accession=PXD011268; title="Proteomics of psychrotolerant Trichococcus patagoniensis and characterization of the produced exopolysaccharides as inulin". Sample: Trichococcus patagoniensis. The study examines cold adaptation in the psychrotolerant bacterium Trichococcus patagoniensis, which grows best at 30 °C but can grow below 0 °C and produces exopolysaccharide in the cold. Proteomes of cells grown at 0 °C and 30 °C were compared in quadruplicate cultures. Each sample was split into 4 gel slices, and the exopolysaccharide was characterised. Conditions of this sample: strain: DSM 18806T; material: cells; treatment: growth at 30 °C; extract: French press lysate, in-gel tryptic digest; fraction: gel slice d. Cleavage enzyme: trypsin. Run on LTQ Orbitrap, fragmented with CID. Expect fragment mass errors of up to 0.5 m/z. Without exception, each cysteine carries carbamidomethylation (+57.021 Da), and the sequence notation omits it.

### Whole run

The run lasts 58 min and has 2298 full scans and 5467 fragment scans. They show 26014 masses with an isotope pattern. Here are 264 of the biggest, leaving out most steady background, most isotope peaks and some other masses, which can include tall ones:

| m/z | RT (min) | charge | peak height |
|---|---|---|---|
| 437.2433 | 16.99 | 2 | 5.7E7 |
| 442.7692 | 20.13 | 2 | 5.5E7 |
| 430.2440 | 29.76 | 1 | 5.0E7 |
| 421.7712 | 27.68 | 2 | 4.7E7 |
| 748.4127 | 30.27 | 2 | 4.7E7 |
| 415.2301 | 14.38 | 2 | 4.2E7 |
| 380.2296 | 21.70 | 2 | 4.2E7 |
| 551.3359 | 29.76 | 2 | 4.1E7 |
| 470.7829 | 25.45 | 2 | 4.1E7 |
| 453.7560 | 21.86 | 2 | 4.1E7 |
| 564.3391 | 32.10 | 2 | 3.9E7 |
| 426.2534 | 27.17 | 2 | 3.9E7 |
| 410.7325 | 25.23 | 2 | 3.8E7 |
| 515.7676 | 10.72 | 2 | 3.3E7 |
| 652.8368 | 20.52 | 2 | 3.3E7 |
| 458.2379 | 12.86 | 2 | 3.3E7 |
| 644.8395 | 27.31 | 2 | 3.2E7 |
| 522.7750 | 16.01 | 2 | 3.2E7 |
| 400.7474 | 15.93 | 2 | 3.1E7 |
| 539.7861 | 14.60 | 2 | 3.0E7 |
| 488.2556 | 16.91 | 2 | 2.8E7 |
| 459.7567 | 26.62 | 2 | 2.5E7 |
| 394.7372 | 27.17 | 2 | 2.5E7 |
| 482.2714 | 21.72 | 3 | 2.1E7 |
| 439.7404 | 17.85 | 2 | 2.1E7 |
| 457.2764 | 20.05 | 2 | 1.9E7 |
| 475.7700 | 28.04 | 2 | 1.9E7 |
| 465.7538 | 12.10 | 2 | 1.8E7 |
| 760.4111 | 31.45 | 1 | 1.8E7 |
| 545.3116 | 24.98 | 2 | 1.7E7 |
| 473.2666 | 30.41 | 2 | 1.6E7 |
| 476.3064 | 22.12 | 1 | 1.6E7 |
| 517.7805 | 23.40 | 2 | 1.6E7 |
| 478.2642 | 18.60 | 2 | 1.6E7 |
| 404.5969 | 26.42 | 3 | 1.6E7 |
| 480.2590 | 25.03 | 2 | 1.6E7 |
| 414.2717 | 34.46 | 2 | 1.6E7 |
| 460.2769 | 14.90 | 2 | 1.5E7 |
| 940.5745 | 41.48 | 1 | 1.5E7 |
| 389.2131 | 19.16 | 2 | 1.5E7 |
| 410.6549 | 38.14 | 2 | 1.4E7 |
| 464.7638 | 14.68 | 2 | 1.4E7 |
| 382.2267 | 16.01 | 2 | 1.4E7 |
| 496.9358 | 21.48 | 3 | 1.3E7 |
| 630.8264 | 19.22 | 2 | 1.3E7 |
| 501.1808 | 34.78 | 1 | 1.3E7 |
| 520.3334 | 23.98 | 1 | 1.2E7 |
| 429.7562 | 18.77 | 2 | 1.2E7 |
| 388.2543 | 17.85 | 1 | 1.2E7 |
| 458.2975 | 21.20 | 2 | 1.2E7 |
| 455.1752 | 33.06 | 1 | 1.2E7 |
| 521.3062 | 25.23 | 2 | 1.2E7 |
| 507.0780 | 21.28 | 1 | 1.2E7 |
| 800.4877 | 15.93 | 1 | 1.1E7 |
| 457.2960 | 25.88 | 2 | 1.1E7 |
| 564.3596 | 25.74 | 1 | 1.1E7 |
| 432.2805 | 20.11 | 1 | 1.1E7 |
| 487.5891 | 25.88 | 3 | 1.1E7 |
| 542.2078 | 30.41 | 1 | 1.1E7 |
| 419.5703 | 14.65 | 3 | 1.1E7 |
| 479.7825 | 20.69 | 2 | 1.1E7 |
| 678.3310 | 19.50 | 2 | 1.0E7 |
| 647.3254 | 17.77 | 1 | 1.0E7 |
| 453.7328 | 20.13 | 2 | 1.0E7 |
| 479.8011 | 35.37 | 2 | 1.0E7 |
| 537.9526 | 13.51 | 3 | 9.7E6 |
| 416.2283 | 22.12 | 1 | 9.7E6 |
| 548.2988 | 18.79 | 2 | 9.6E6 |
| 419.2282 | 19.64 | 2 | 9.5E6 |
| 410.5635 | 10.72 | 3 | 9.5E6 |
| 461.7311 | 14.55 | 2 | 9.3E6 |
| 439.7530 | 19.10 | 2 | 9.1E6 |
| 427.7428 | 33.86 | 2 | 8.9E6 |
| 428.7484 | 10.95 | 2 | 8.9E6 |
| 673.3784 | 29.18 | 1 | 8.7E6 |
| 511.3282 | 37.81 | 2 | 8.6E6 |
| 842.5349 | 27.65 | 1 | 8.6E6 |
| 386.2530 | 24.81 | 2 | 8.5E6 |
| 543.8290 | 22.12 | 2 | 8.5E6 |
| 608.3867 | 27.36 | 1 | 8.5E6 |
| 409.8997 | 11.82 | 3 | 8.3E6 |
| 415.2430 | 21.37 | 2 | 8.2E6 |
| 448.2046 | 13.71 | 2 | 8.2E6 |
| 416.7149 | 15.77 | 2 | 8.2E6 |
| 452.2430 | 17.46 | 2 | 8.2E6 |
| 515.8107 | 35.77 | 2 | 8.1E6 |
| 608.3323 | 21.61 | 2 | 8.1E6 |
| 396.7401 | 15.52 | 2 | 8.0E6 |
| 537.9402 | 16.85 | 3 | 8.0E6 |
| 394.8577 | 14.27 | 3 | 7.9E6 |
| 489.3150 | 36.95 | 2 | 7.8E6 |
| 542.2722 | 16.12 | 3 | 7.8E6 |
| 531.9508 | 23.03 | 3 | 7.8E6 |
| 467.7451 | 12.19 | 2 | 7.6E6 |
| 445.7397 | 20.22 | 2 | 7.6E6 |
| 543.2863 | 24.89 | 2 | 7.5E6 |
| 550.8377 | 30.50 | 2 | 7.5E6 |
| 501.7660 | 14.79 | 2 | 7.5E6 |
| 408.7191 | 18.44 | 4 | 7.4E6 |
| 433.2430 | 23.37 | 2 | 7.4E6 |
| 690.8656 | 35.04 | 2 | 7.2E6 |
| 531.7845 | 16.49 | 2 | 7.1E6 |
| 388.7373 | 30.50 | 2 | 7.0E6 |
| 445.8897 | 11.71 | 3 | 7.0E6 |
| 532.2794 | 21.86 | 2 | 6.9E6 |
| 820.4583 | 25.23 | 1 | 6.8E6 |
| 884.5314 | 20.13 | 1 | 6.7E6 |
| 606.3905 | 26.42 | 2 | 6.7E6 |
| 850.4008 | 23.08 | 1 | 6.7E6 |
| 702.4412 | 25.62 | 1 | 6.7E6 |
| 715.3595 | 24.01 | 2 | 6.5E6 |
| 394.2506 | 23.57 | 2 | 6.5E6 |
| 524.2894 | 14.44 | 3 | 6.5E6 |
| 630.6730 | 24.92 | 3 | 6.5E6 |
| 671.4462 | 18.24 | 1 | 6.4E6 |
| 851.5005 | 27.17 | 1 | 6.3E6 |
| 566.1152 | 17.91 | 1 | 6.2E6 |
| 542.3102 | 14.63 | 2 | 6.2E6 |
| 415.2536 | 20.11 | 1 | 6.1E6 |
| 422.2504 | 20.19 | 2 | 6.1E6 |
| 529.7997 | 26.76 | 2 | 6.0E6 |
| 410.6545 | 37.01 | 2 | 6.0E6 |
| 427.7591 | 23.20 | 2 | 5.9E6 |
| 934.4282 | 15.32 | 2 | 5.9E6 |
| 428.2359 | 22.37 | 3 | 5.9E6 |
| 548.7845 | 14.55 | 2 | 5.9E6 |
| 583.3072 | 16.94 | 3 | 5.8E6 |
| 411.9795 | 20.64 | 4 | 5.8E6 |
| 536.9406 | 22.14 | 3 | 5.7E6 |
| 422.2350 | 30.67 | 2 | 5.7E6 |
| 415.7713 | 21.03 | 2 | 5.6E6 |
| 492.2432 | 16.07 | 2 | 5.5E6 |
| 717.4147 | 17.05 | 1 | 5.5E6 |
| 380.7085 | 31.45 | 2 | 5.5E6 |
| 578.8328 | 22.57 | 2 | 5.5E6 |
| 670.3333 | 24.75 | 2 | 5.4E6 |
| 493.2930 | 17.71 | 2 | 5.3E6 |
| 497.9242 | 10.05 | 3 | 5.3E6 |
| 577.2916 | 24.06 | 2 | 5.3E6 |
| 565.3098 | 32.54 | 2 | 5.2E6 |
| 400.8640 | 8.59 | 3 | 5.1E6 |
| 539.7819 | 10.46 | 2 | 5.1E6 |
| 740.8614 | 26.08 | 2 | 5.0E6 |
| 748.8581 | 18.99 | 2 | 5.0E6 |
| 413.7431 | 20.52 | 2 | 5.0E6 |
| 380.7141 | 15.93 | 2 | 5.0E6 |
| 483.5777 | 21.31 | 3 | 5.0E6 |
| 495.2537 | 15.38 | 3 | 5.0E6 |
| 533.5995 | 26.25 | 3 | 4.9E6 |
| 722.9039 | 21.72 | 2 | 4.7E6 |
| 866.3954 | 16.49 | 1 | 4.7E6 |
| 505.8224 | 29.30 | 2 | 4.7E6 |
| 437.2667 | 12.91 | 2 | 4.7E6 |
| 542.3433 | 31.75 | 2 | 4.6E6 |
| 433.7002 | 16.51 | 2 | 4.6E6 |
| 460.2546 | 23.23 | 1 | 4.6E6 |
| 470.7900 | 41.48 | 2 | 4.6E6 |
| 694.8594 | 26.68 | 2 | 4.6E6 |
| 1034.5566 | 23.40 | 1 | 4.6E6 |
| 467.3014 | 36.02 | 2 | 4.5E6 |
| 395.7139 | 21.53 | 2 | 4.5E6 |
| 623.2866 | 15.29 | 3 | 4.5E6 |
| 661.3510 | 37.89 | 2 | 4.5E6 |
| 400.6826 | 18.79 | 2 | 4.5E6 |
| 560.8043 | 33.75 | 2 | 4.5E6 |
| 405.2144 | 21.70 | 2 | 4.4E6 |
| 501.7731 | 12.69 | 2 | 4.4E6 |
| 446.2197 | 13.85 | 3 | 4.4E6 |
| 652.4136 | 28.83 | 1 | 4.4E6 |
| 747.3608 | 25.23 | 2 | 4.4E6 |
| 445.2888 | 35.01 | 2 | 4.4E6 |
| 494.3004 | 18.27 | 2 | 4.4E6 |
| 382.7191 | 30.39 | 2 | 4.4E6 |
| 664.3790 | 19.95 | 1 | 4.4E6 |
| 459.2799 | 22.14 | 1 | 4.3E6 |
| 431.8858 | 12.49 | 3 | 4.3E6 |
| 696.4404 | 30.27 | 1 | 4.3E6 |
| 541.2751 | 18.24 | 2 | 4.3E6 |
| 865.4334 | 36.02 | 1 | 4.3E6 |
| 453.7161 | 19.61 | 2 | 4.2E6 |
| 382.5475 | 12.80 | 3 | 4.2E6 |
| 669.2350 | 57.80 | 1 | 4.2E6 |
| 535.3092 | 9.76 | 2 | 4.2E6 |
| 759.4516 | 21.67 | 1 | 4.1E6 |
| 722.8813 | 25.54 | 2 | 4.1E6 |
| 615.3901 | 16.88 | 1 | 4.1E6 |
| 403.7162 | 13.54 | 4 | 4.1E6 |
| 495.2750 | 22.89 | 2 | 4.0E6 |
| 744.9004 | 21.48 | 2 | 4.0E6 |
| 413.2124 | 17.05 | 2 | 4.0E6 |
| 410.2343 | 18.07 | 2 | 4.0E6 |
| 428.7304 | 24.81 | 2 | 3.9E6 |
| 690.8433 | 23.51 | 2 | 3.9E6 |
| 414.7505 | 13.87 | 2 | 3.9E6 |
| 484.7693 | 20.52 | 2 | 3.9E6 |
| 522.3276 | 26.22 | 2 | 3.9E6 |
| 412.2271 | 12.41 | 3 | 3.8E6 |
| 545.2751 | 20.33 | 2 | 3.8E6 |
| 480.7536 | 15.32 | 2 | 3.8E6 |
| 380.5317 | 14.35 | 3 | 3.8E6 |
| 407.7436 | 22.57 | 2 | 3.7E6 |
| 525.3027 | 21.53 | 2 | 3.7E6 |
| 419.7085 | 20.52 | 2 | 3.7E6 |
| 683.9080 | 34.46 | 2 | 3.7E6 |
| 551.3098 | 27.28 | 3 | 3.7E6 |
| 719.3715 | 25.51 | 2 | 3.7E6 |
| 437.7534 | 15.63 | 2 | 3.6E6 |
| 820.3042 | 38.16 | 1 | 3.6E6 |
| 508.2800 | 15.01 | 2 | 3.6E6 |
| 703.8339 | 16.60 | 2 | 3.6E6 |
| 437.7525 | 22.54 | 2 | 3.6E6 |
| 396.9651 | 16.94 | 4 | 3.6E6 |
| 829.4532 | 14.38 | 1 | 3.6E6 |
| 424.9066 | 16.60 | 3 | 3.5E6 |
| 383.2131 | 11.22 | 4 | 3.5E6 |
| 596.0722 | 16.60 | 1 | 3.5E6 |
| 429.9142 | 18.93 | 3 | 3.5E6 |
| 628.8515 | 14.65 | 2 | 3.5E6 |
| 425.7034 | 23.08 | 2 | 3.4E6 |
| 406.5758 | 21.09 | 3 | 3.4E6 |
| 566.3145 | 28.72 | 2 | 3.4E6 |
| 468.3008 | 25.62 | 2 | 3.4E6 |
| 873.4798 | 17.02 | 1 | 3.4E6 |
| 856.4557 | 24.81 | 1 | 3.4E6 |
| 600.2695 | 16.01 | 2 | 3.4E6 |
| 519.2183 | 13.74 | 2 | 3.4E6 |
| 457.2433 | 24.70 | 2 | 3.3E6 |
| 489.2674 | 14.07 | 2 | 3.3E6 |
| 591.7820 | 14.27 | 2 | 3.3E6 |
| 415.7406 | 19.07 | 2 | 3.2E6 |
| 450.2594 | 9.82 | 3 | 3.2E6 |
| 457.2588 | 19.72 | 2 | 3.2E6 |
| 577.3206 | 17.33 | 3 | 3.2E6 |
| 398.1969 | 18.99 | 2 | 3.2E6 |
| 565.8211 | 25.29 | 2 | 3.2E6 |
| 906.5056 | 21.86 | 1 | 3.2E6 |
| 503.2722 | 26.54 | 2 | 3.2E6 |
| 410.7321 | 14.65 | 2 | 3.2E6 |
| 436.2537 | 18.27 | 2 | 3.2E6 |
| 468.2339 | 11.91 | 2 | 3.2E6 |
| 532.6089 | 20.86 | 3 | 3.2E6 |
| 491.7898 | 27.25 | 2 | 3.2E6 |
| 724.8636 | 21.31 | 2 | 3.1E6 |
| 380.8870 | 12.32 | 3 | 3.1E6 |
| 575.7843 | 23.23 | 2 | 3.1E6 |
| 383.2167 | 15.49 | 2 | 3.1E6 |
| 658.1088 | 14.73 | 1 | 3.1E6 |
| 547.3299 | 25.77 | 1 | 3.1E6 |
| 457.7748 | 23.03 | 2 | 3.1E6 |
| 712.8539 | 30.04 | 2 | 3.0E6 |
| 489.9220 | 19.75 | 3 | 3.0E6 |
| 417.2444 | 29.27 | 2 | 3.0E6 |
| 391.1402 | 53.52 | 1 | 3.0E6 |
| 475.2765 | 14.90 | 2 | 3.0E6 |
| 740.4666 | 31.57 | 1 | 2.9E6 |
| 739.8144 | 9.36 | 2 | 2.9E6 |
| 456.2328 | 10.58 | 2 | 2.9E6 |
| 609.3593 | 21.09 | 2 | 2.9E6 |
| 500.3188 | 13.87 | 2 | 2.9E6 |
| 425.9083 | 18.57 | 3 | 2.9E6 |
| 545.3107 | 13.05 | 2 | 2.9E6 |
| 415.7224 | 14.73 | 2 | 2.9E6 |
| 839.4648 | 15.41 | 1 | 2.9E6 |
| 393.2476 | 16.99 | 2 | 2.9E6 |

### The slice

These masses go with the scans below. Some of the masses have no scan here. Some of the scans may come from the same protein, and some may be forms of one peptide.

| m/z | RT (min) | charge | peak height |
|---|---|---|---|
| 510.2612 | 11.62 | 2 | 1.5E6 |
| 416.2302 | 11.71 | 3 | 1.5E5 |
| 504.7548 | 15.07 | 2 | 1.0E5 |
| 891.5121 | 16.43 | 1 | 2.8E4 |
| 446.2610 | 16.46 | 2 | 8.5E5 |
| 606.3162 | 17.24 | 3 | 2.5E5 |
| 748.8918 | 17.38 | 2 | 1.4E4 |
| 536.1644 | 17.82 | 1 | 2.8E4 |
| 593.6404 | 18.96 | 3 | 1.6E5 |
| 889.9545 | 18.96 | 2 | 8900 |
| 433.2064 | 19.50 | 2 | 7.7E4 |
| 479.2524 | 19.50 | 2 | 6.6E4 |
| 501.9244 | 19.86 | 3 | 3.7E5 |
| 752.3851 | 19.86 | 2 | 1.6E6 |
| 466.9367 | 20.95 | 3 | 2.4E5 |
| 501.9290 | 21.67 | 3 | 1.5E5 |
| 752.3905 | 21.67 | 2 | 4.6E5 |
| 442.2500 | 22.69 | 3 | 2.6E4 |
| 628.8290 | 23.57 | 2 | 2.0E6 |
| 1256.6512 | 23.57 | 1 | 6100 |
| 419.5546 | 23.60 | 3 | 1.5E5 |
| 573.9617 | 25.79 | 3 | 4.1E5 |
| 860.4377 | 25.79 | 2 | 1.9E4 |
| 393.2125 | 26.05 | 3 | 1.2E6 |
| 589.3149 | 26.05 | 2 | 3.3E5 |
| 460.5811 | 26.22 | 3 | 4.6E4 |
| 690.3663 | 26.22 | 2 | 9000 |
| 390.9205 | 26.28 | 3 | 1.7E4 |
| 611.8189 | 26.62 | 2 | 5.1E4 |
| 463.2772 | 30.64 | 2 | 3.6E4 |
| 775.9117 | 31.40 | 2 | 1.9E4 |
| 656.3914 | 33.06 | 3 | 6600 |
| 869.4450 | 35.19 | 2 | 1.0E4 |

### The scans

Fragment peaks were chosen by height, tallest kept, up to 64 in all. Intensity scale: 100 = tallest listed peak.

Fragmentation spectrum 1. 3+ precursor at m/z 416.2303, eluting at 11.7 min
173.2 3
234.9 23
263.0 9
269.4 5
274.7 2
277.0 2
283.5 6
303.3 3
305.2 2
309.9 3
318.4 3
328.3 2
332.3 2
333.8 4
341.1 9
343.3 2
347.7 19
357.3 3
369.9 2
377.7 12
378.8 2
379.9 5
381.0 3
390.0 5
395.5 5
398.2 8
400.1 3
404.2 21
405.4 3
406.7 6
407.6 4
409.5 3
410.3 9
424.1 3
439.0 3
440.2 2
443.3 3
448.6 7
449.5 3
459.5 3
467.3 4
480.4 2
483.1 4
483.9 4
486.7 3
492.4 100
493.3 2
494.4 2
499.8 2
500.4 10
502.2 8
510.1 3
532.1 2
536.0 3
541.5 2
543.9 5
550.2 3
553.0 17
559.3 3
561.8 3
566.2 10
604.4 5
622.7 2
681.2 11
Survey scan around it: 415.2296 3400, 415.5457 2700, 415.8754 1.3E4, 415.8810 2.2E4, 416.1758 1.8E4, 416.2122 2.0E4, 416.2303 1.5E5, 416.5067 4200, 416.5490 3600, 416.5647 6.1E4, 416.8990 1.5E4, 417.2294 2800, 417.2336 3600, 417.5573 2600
Leading candidate: VKAAPVQYDQK
Probability correct: 0.95
Other candidates: nothing close
From: Arginine biosynthesis bifunctional protein ArgJ (argJ, A0A2T5IIL9)
Assigned peaks:
ion	m/z
y3+	390.0
y4+	553.0
y5+	681.2
y5++	341.1
b6+	566.2
b7++	347.7
parent-H2O+++	410.3

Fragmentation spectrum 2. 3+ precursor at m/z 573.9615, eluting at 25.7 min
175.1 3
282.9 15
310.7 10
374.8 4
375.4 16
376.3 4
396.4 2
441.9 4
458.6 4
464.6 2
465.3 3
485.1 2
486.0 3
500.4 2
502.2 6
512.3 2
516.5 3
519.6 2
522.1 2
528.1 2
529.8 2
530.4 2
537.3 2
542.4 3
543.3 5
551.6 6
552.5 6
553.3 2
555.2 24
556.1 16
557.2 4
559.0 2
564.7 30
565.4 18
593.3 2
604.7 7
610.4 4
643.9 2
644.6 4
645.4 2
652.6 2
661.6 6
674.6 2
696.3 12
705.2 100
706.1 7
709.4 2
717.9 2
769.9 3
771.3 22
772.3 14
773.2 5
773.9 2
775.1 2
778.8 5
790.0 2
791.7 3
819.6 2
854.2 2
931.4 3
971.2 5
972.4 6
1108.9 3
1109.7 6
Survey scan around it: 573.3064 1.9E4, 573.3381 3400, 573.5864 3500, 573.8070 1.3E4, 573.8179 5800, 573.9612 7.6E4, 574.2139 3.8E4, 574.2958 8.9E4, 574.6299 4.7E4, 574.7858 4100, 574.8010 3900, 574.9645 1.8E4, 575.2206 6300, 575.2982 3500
Leading candidate: YFSNVPETTAHVNLK
Probability correct: 0.99
Other candidates: nothing close
From: Ribosome hibernation promoting factor (hpf, A0A2T5IMJ6)
Assigned peaks:
ion	m/z
y5+	610.4
y10+	1109.7
y10++	555.2
y11++	604.7
y13++	705.2
y13-H2O++	696.3
a2+	282.9

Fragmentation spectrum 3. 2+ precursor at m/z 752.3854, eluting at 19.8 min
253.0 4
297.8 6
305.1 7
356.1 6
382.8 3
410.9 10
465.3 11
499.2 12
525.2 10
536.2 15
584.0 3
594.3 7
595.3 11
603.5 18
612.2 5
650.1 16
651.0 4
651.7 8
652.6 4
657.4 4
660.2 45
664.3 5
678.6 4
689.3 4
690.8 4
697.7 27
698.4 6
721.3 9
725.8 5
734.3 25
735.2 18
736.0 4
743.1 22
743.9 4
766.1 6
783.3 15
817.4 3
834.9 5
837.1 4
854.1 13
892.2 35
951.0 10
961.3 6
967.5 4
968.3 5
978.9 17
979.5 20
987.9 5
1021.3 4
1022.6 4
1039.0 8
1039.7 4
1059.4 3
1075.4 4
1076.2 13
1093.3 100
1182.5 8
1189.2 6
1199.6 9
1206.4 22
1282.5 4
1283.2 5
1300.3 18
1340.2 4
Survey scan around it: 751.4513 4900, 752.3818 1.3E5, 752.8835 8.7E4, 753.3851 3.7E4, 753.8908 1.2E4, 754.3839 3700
Leading candidate: AILINSGNANACTGK
Probability correct: 0.99
Other candidates: nothing close
From: Arginine biosynthesis bifunctional protein ArgJ (argJ, A0A2T5IIL9)
Assigned peaks:
ion	m/z
y3+	305.1
y4+	465.3
y5+	536.2
y6+	650.1
y7+	721.3
y9+	892.2
y11+	1093.3
y12+	1206.4
y12++	603.5
y13++	660.2
b4+	410.9
b5+	525.2
b6+	612.2
b8+	783.3
b9+	854.1
b10+	968.3
b12+	1199.6
b13+	1300.3
y10-H2O+	961.3
y11-H2O+	1075.4
y11-NH3+	1076.2
b6-H2O+	594.3
b6-NH3+	595.3
b11-H2O+	1021.3
b12-NH3+	1182.5
b13-H2O+	1282.5
parent-H2O++	743.1
y6+ 13C	651.0

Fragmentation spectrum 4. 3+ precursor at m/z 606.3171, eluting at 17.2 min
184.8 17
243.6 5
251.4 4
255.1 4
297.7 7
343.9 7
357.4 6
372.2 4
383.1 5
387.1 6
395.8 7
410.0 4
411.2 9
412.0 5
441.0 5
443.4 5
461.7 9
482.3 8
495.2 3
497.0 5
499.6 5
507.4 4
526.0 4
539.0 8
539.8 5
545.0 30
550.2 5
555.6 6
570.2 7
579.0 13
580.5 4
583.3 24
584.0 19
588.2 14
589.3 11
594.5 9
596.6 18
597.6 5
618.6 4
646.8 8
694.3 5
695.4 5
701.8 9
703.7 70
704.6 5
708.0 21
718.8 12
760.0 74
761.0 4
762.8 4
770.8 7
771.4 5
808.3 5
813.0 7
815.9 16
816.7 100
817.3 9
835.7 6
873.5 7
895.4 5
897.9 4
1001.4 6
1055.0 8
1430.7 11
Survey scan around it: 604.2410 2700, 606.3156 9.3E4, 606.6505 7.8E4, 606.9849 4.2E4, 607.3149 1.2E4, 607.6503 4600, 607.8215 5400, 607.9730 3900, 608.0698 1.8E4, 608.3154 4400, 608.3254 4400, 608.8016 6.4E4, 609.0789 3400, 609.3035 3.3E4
Relative to scan 3, this peptide measures about 313.17 Da heavier. Recurring here: that scan's b4+. Shifted by that mass, divided by the ion's charge: that scan's y12++ to 760.0 (y15++ here), y13++ to 816.7 (y16++ here).
Leading candidate: AILINSGNANACTGKQGK
Probability correct: 0.90
Other candidates: nothing close
From: Arginine biosynthesis bifunctional protein ArgJ (argJ, A0A2T5IIL9)
Assigned peaks:
ion	m/z
y9++	482.3
y13++	646.8
y14++	703.7
y15++	760.0
y16++	816.7
y16+++	545.0
y17++	873.5
b4+	411.2
y12-H2O++ or b6-H2O+	594.5

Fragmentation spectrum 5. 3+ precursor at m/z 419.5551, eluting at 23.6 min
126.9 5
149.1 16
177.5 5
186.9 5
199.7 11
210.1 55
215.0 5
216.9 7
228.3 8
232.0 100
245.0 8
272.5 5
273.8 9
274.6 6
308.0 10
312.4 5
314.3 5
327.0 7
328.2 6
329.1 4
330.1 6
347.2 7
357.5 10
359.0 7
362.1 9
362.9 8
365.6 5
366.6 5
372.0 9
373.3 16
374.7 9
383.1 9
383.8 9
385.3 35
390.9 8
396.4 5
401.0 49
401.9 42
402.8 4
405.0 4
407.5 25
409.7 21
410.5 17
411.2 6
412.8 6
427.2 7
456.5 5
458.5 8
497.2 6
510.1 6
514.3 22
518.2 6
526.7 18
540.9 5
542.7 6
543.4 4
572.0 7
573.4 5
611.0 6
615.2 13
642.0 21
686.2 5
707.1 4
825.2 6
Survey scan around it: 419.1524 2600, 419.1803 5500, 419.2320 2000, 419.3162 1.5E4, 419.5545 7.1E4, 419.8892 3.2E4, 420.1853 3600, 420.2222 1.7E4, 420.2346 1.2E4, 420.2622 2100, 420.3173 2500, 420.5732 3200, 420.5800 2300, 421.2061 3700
Leading candidate: GENIEVTEPIR
Probability correct: 0.95
Other candidates: nothing close
From: Ribosome hibernation promoting factor (hpf, A0A2T5IMJ6)
Assigned peaks:
ion	m/z
y3+	385.3
y4+	514.3
y5+	615.2
y5++	308.0
y6++	357.5
b2+	186.9
b5+	543.4
b7++	372.0

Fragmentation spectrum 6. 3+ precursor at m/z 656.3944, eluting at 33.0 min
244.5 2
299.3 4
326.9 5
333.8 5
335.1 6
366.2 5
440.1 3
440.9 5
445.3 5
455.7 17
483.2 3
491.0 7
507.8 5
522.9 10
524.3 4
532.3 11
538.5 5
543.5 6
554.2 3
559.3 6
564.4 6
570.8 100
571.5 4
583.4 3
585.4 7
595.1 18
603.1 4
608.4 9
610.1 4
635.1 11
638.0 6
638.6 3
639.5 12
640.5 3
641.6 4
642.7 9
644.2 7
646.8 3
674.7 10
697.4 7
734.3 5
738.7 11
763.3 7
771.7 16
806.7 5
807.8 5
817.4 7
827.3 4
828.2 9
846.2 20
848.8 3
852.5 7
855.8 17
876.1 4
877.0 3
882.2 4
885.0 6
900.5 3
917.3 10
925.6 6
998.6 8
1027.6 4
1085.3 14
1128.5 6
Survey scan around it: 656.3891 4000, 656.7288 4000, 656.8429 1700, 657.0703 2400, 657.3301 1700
Leading candidate: GSLPAGTVVGDGKIKLSLVR
Probability correct: 0.90
Other candidates: nothing close
From: PTS system mannose-specific EIIAB component (C8U37_10881, A0A2T5IL11)
Assigned peaks:
ion	m/z
y12++	642.7
y15++	771.7
y17++	855.8
y18+++	608.4
b6+	483.2
b16-H2O++	738.7
b13++ or y17+++	570.8

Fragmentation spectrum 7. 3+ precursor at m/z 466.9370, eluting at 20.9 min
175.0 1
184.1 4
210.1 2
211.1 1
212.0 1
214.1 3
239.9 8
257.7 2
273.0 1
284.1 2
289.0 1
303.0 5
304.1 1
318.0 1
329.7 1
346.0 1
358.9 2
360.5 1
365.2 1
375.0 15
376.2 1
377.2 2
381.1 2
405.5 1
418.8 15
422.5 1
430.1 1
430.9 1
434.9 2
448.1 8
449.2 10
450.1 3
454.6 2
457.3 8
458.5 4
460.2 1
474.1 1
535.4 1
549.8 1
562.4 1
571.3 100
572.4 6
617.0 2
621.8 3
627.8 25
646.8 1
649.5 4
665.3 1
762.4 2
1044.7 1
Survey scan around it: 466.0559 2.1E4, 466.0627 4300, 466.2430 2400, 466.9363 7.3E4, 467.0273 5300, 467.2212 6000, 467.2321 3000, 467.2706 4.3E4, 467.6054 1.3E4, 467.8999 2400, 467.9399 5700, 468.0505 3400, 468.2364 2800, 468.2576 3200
Leading candidate: GSLPAGTVVGDGKIK
Probability correct: 0.90
Other candidates: nothing close
From: PTS system mannose-specific EIIAB component (C8U37_10881, A0A2T5IL11)
Assigned peaks:
ion	m/z
y7+++	239.9
y12++	571.3
y13++	627.8
y14+++	448.1

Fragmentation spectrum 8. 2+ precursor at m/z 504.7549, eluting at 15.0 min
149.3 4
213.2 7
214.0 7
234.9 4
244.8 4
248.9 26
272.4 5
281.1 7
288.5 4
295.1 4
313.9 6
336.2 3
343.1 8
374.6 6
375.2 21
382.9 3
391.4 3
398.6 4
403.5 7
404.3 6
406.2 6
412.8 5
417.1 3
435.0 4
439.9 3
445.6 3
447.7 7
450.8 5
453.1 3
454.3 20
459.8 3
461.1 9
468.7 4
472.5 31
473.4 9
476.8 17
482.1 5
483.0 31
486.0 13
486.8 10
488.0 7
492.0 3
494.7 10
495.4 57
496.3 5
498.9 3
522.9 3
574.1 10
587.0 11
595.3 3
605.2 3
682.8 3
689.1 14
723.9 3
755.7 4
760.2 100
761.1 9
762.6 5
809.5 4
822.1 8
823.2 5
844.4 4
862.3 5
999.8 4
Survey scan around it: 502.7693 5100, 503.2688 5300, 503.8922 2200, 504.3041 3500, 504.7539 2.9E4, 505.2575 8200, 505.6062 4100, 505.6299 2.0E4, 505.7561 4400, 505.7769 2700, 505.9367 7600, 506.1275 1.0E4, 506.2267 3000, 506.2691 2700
Leading candidate: TM[+15.9949]ADAVSIGK
Probability correct: 0.75
Other candidates: nothing close
From: Arginine biosynthesis bifunctional protein ArgJ (argJ, A0A2T5IIL9), if the peptide is right
Assigned peaks:
ion	m/z
y6+	574.1
y7+	689.1
y8+	760.2
y9++	454.3
b2+	248.9
b4+	435.0
b6+	605.2
b9+	862.3
y5-NH3+	486.0
b4-H2O+	417.1
b6-H2O+	587.0
parent-H2O++	495.4
y8+ 13C	761.1

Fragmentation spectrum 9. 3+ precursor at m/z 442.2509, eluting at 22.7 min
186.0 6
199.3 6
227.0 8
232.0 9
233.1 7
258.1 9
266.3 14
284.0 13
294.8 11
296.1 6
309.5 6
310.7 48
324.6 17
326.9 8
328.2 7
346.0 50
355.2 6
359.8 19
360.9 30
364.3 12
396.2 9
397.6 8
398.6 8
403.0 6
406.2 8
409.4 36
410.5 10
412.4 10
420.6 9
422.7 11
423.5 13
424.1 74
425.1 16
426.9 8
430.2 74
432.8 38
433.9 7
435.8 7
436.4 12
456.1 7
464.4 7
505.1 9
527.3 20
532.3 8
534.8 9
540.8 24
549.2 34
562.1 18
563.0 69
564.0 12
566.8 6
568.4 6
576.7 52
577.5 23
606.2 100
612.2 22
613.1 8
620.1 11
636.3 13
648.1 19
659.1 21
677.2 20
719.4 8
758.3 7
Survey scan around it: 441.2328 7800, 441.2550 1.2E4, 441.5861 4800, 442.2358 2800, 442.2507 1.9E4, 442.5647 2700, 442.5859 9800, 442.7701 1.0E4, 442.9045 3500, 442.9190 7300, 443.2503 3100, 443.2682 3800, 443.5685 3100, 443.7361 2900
Leading candidate: LLHGQVATTWAK
Probability correct: 0.95
Other candidates: nothing close
From: PTS system mannose-specific EIIAB component (C8U37_10881, A0A2T5IL11)
Assigned peaks:
ion	m/z
y4+	505.1
y5+	606.2
y6+	677.2
b2+	227.0
b5+	549.2
b6+	648.1
b6++	324.6
b7+	719.4
y7-H2O+	758.3
b3-H2O+	346.0
parent-H2O+++	436.4

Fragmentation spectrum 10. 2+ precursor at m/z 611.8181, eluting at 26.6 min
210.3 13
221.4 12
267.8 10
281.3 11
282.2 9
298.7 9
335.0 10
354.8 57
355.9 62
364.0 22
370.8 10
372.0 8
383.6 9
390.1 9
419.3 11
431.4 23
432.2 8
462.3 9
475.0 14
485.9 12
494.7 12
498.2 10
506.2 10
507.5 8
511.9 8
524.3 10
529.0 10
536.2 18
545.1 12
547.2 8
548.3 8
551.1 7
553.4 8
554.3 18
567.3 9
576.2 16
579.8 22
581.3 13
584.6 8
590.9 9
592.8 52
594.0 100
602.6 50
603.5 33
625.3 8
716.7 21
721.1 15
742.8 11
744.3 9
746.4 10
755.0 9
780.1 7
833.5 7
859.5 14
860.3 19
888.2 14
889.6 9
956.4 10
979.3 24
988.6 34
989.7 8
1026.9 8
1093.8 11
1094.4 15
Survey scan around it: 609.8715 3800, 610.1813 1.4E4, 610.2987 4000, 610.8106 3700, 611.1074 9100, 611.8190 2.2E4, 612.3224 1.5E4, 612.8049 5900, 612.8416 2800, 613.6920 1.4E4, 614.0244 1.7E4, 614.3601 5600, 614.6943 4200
Leading candidate: KDGKFGLIETD
Probability correct: 0.98
Other candidates: nothing close
From: Ribosome hibernation promoting factor (hpf, A0A2T5IMJ6)
Assigned peaks:
ion	m/z
y3+	364.0
y9+	979.3
y10+	1094.4
b5+	576.2
b7+	746.4
b8+	859.5
b9+	988.6
parent-H2O++	602.6
b9+ 13C	989.7

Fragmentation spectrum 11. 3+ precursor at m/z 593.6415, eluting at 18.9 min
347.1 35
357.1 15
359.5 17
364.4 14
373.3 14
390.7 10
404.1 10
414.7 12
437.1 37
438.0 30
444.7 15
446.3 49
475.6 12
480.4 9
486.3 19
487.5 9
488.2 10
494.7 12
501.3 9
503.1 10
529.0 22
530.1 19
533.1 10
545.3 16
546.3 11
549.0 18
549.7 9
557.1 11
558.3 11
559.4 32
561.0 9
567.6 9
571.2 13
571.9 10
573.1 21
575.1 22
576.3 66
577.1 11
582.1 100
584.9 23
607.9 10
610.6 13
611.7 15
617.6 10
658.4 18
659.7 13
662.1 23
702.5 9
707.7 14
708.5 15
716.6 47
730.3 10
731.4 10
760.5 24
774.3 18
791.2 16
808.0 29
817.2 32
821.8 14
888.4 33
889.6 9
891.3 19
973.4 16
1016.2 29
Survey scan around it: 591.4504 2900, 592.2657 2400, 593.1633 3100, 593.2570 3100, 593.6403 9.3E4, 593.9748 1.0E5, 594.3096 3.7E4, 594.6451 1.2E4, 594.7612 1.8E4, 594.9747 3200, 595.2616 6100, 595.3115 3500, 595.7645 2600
Leading candidate: M[+15.9949]KNASNTQNNTIVSLK
Probability correct: 0.99
Other candidates: nothing close
From: Uncharacterized protein (C8U37_10633, A0A2T5IM53)
Assigned peaks:
ion	m/z
y3+	347.1
y7+	774.3
y8+	888.4
y8++	444.7
y12++	659.7
b6+	662.1
b8+	891.3
b9++	503.1
b11++	610.6
b13++	716.6
b14++	760.5
b15++	817.2
b8-H2O++	437.1
y4+ or b8++	446.3
y5+ or y10++	559.4
y8+ 13C	889.6

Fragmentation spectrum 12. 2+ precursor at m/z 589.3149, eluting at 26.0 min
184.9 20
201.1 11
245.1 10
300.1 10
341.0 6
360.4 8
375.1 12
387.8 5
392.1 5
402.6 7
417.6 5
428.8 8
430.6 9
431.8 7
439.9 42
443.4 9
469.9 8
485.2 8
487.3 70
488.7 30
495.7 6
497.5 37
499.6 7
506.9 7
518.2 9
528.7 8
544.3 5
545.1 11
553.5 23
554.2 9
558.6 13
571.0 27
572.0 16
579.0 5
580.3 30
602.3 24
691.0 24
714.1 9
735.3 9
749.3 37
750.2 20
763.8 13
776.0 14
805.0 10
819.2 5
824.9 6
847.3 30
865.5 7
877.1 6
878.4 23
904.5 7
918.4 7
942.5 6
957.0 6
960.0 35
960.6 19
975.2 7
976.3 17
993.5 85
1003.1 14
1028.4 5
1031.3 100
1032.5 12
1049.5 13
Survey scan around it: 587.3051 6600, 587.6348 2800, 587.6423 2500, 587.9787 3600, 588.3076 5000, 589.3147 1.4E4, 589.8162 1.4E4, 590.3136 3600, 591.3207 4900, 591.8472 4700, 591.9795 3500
Leading candidate: AIDEFDRLAK
Probability correct: 0.99
Other candidates: nothing close
From: Small ribosomal subunit protein bS6 (rpsF, A0A2T5IIK8)
Assigned peaks:
ion	m/z
y4+	487.3
y5+	602.3
y6+	749.3
y6++	375.1
y7+	878.4
y7++	439.9
y8+	993.5
y8++	497.5
b2+	184.9
b3+	300.1
b6+	691.0
b7+	847.3
b9+	1031.3
y2-NH3+	201.1
y8-NH3+	976.3
b8-H2O+	942.5
a7+	819.2
parent-H2O++	580.3
y6+ 13C	750.2
b9+ 13C	1032.5

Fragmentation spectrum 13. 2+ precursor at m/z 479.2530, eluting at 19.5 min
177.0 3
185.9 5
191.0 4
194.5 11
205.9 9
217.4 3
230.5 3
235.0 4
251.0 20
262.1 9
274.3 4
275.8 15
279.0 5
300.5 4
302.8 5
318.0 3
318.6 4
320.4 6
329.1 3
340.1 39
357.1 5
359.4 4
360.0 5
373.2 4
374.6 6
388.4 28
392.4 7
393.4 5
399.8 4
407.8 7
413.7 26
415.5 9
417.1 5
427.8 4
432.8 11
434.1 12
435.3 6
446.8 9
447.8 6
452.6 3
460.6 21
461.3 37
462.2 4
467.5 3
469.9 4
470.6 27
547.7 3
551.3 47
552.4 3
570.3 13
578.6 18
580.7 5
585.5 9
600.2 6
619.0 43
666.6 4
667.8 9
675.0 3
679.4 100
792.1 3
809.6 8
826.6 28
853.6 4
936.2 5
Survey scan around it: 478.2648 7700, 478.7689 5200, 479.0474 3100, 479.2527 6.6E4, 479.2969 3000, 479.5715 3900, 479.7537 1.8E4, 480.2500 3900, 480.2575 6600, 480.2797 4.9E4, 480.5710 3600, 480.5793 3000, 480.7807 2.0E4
Leading candidate: MFKYNVR
Probability correct: 0.99
Other candidates: nothing close
From: Ribosome hibernation promoting factor (hpf, A0A2T5IMJ6)
Assigned peaks:
ion	m/z
y2+	274.3
y3+	388.4
y4+	551.3
y5+	679.4
y5++	340.1
y6+	826.6
y6++	413.7
b4+	570.3
y6-NH3+	809.6
a2+	251.0
parent-H2O++	470.6

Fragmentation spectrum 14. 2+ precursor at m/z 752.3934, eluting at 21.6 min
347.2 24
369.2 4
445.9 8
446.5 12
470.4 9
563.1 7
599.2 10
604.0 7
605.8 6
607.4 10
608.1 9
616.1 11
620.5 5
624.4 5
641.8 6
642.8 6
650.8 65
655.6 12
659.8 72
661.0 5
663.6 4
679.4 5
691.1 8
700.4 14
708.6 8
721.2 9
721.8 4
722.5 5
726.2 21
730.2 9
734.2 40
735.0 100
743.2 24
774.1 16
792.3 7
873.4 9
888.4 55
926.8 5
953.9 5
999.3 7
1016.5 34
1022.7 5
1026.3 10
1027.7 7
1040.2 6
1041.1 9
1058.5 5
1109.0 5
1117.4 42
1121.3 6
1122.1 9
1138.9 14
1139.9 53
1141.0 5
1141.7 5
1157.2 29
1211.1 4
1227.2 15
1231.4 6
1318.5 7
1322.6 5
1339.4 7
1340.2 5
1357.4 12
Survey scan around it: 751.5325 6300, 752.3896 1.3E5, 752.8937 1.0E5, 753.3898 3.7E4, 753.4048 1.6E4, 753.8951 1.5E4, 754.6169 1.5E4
Against scan 11, this peptide measures about 275.13 Da lighter. Recurring here: scan 11's y3+, y7+, y8+ and y12++. Moved by the same mass: that scan's b8+ to 616.1 (b6+ here).
Leading candidate: NASNTQNNTIVSLK
Probability correct: 0.99
Other candidates: nothing close
From: Uncharacterized protein (C8U37_10633, A0A2T5IM53)
Assigned peaks:
ion	m/z
y3+	347.2
y4+	446.5
y7+	774.1
y8+	888.4
y9+	1016.5
y10+	1117.4
y11+	1231.4
y12+	1318.5
y12++	659.8
b6+	616.1
b7+	730.2
b10+	1058.5
b13+	1357.4
y9-NH3+	999.3
y11-H2O++	607.4
y12-H2O++	650.8
b4-H2O+	369.2
b6-NH3+	599.2
parent-H2O++	743.2

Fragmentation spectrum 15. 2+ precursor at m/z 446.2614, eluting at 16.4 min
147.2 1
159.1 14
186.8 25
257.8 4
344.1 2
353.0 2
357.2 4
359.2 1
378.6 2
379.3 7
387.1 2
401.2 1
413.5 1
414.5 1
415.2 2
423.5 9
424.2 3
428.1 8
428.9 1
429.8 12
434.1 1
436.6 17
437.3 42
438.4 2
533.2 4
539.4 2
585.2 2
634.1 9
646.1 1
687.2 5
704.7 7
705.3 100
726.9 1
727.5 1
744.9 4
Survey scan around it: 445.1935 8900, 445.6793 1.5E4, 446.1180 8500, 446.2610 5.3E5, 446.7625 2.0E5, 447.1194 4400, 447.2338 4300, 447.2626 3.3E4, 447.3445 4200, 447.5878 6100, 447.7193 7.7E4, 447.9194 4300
Leading candidate: SVATSSLVK
Probability correct: 0.99
Other candidates: nothing close
From: Arginine biosynthesis bifunctional protein ArgJ (argJ, A0A2T5IIL9)
Assigned peaks:
ion	m/z
y6+	634.1
y7+	705.3
b2+	186.8
b3+	257.8
y7-H2O+	687.2
a2+	159.1
b5-H2O+ or y4-H2O+	428.1
parent-H2O++	437.3

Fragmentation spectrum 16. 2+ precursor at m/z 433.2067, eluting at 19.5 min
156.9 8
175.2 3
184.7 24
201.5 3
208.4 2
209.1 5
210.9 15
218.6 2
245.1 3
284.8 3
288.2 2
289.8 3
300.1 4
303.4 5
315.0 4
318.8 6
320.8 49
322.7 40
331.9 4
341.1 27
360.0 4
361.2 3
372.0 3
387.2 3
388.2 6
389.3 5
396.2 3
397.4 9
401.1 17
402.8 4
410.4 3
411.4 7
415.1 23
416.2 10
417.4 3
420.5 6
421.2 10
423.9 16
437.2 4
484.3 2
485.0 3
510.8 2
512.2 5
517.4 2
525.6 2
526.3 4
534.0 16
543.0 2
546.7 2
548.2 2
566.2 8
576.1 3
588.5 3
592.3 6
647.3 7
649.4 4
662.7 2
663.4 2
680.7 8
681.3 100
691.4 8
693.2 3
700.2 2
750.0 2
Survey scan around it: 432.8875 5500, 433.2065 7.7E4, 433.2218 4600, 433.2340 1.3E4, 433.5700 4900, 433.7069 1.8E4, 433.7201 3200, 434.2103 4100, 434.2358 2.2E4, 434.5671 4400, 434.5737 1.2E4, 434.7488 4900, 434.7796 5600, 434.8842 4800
Compared with scan 12, this peptide measures about 312.22 Da lighter. Recurring here: that scan's b3+ and b6+. Moved by the same mass, divided by the ion's charge: scan 12's y4+ to 175.2 (y1+ here), y6+ to 437.2 (y3+ here), y7+ to 566.2 (y4+ here), y8+ to 681.3 (y5+ here), y8++ to 341.1 (y5++ here).
Leading candidate: AIDEFDR
Probability correct: 0.98
Other candidates: nothing close
From: Small ribosomal subunit protein bS6 (rpsF, A0A2T5IIK8)
Assigned peaks:
ion	m/z
y1+	175.2
y3+	437.2
y4+	566.2
y5+	681.3
y5++	341.1
b3+	300.1
b5+	576.1
b6+	691.4
a4+	401.1
a2+ or y1-H2O+	156.9

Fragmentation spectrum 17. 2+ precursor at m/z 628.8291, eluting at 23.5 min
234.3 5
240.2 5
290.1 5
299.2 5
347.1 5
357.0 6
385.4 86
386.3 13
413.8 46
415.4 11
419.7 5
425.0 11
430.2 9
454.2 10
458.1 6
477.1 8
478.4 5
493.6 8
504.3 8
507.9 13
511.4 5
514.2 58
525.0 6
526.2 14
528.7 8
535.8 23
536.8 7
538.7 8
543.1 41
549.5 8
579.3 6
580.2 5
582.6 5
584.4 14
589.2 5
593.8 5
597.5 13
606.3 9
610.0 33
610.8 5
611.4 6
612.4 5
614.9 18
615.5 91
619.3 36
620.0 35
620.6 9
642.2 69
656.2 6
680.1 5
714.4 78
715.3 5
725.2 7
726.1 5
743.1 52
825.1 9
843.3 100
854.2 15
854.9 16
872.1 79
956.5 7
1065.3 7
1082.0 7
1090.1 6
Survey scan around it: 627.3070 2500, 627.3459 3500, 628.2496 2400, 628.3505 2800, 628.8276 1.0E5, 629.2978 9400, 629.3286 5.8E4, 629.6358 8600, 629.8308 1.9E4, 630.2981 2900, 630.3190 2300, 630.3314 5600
The same neutral mass as scan 5, in a different charge state and at about the same time. Recurring here: that scan's b5+, y3+, y4+ and y5+.
Leading candidate: GENIEVTEPIR
Probability correct: 0.99
Other candidates: nothing close
From: Ribosome hibernation promoting factor (hpf, A0A2T5IMJ6)
Assigned peaks:
ion	m/z
y3+	385.4
y4+	514.2
y5+	615.5
y6+	714.4
y7+	843.3
y8+	956.5
y9++	535.8
b4+	413.8
b5+	543.1
b6+	642.2
b7+	743.1
b8+	872.1
b5-H2O+	525.0
b5-NH3+	526.2
b7-H2O+	725.2
b8-H2O+	854.2
b10-NH3+	1065.3
parent-H2O++	620.0
parent-NH3++	620.6
y3+ 13C	386.3

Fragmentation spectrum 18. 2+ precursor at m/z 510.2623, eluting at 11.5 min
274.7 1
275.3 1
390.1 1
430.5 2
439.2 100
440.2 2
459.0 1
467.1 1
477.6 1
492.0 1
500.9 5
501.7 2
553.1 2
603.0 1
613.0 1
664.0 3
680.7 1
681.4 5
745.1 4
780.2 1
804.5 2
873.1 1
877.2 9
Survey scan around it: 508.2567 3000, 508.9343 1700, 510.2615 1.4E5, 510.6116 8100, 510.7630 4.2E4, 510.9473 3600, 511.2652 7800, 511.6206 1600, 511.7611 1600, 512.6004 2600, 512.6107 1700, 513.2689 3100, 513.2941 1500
Leading candidate: AAPVQYDQK
Probability correct: 0.99
Other candidates: nothing close
From: Arginine biosynthesis bifunctional protein ArgJ (argJ, A0A2T5IIL9)
Assigned peaks:
ion	m/z
y5+	681.4
y7+	877.2
y7++	439.2
b7+	745.1
y5-NH3+	664.0
parent-H2O++	500.9

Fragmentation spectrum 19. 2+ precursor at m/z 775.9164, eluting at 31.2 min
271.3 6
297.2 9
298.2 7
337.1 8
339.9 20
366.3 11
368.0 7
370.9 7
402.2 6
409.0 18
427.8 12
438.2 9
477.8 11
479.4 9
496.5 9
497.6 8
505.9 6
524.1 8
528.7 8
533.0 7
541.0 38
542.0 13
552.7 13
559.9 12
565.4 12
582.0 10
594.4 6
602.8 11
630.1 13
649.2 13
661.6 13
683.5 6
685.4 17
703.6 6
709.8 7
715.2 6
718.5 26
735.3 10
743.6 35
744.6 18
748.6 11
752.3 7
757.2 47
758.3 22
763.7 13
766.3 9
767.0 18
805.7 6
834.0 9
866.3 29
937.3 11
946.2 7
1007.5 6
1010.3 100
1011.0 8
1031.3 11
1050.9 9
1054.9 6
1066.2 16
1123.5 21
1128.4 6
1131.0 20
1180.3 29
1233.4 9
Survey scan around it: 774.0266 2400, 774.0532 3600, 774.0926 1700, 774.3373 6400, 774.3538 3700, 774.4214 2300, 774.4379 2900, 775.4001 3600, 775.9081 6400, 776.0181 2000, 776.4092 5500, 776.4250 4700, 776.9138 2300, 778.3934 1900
Leading candidate: NAEILPEVAENPVR
Probability correct: 0.99
Other candidates: nothing close
From: Uncharacterized protein (C8U37_106103, A0A2T5IMC7)
Assigned peaks:
ion	m/z
y3+	370.9
y9+	1010.3
y10+	1123.5
b4+	427.8
b5+	541.0
b8+	866.3
b9+	937.3
b10+	1066.2
b11+	1180.3
y13-H2O++	709.8
b5-NH3+	524.1
b5+ 13C	542.0

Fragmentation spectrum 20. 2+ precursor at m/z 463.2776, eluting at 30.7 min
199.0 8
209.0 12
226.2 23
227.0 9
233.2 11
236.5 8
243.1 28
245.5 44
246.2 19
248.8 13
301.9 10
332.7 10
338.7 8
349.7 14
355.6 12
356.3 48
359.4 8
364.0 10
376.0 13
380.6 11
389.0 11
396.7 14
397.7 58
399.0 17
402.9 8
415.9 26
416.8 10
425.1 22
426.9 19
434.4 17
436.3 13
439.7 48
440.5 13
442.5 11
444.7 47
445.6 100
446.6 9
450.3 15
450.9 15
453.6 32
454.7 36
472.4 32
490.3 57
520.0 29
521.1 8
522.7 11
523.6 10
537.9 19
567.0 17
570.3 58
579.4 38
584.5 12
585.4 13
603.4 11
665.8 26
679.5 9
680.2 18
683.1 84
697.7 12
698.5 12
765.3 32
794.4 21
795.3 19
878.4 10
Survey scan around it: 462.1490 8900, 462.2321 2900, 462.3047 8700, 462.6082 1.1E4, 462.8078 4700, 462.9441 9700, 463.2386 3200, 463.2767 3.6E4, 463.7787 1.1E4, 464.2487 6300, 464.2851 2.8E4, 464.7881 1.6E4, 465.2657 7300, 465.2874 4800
Leading candidate: NKIPNLNI
Probability correct: 0.70
Other candidates: nothing close
From: Uncharacterized protein (C8U37_11260, A0A2T5IJ27), if the peptide is right
Assigned peaks:
ion	m/z
y3+	359.4
y5+	570.3
y6+	683.1
b2+	243.1
b3+	356.3
b6+	680.2
b7+	794.4
b7++	397.7
b2-NH3+	226.2
b4-NH3+	436.3

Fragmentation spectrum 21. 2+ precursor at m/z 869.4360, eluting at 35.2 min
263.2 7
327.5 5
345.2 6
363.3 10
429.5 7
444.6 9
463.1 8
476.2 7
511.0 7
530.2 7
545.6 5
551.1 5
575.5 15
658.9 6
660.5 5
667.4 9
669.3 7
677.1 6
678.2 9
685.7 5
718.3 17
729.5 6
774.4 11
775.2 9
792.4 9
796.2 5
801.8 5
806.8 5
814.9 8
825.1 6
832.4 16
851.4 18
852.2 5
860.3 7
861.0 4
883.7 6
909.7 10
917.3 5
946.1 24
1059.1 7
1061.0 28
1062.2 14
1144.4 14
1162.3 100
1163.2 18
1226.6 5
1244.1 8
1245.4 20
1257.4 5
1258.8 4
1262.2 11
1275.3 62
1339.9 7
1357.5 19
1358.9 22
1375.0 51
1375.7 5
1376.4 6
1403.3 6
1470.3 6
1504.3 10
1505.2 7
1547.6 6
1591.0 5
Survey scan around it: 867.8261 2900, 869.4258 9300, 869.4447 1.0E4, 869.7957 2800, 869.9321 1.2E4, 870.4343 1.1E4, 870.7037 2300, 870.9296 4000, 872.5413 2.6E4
Leading candidate: FDSILTDNGAEVIESK
Probability correct: 0.99
Other candidates: nothing close
From: Small ribosomal subunit protein bS6 (rpsF, A0A2T5IIK8)
Assigned peaks:
ion	m/z
y4+	476.2
y8+	832.4
y10+	1061.0
y11+	1162.3
y12+	1275.3
b4+	463.1
b6+	677.1
b7+	792.4
b12+	1262.2
b14+	1504.3
y11-H2O+	1144.4
y12-H2O+	1257.4
b12-NH3+	1245.4
b13-H2O+	1357.5
y9+ or b9-NH3+	946.1
parent-H2O++	860.3
y10+ 13C	1062.2
b14+ 13C	1505.2

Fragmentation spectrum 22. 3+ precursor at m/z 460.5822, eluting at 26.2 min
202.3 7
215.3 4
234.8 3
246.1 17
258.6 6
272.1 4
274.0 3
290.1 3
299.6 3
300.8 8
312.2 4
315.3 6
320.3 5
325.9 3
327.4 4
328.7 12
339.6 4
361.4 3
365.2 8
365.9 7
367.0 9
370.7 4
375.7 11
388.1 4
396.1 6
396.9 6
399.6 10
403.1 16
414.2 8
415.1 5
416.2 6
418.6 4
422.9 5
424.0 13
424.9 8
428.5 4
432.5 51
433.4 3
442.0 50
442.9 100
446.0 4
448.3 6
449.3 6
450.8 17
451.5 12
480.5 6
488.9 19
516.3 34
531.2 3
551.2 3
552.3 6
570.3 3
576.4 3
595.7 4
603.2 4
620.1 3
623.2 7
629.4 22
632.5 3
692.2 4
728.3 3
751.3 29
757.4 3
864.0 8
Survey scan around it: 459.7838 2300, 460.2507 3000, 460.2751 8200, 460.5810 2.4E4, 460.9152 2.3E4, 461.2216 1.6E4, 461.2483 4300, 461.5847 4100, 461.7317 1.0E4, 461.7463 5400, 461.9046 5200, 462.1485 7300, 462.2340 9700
Leading candidate: HAEVDAQLIEVR
Probability correct: 0.99
Other candidates: nothing close
From: ATP synthase subunit b (atpF, A0A2T5IN75)
Assigned peaks:
ion	m/z
y2+	274.0
y3+	403.1
y4+	516.3
y5+	629.4
y6+	757.4
b5+	552.3
b6+	623.2
b7+	751.3
b8++	432.5
b8-H2O++ or b8-NH3++	424.0

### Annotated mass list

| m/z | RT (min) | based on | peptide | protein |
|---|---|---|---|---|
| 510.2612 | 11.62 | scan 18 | AAPVQYDQK | argJ |
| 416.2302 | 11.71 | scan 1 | VKAAPVQYDQK | argJ |
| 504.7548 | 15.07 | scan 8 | TM[+15.9949]ADAVSIGK (uncertain) | argJ, if the peptide is right |
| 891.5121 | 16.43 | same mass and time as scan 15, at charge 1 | SVATSSLVK | argJ |
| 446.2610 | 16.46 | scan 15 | SVATSSLVK | argJ |
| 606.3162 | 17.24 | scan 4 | AILINSGNANACTGKQGK | argJ |
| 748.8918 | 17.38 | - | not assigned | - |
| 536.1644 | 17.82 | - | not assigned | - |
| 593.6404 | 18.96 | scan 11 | M[+15.9949]KNASNTQNNTIVSLK | Uncharacterized protein (A0A2T5IM53) |
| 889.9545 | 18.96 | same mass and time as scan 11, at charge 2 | M[+15.9949]KNASNTQNNTIVSLK | Uncharacterized protein (A0A2T5IM53) |
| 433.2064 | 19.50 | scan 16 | AIDEFDR | rpsF |
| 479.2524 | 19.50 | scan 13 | MFKYNVR | hpf |
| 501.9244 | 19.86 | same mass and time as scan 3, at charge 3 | AILINSGNANACTGK | argJ |
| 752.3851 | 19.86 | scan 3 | AILINSGNANACTGK | argJ |
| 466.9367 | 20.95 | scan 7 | GSLPAGTVVGDGKIK | PTS system mannose-specific EIIAB component (A0A2T5IL11) |
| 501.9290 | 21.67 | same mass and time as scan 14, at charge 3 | NASNTQNNTIVSLK | Uncharacterized protein (A0A2T5IM53) |
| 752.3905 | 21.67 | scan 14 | NASNTQNNTIVSLK | Uncharacterized protein (A0A2T5IM53) |
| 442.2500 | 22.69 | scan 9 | LLHGQVATTWAK | PTS system mannose-specific EIIAB component (A0A2T5IL11) |
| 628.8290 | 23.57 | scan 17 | GENIEVTEPIR | hpf |
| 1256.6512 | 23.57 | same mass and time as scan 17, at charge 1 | GENIEVTEPIR | hpf |
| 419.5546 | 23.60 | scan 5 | GENIEVTEPIR | hpf |
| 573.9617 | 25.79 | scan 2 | YFSNVPETTAHVNLK | hpf |
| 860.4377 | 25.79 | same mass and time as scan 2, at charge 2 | YFSNVPETTAHVNLK | hpf |
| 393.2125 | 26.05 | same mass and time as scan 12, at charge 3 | AIDEFDRLAK | rpsF |
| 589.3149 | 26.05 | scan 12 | AIDEFDRLAK | rpsF |
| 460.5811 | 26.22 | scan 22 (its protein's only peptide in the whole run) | HAEVDAQLIEVR | atpF (rests on one peptide) |
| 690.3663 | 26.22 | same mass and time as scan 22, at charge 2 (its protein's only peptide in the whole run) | HAEVDAQLIEVR | atpF (rests on one peptide) |
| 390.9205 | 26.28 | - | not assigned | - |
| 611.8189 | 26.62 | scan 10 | KDGKFGLIETD | hpf |
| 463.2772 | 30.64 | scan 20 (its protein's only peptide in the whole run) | NKIPNLNI (uncertain) | Uncharacterized protein (A0A2T5IJ27), if the peptide is right (rests on one peptide) |
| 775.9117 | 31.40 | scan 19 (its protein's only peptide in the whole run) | NAEILPEVAENPVR | Uncharacterized protein (A0A2T5IMC7) (rests on one peptide) |
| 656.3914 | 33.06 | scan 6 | GSLPAGTVVGDGKIKLSLVR | PTS system mannose-specific EIIAB component (A0A2T5IL11) |
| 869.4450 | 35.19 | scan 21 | FDSILTDNGAEVIESK | rpsF |

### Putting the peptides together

- Scans 1, 3, 4, 15 and 18: 5 peptides of Arginine biosynthesis bifunctional protein ArgJ (argJ, A0A2T5IIL9). These scans cover residues 52-62, 72-89 and 301-309 of its 408 residues. Scan 8 may belong here too.
- Scans 2, 5, 10, 13 and 17: 4 peptides of Ribosome hibernation promoting factor (hpf, A0A2T5IMJ6). These scans cover residues 1-18, 31-45 and 175-185 of its 185 residues.
- Scans 6, 7 and 9: 3 peptides of PTS system mannose-specific EIIAB component (C8U37_10881, A0A2T5IL11). These scans cover residues 149-168 and 173-184 of its 328 residues.
- Scans 11 and 14: 2 peptides of Uncharacterized protein (C8U37_10633, A0A2T5IM53). These scans cover residues 1-16 of its 215 residues.
- Scans 12, 16 and 21: 3 peptides of Small ribosomal subunit protein bS6 (rpsF, A0A2T5IIK8). These scans cover residues 26-41 and 72-81 of its 97 residues.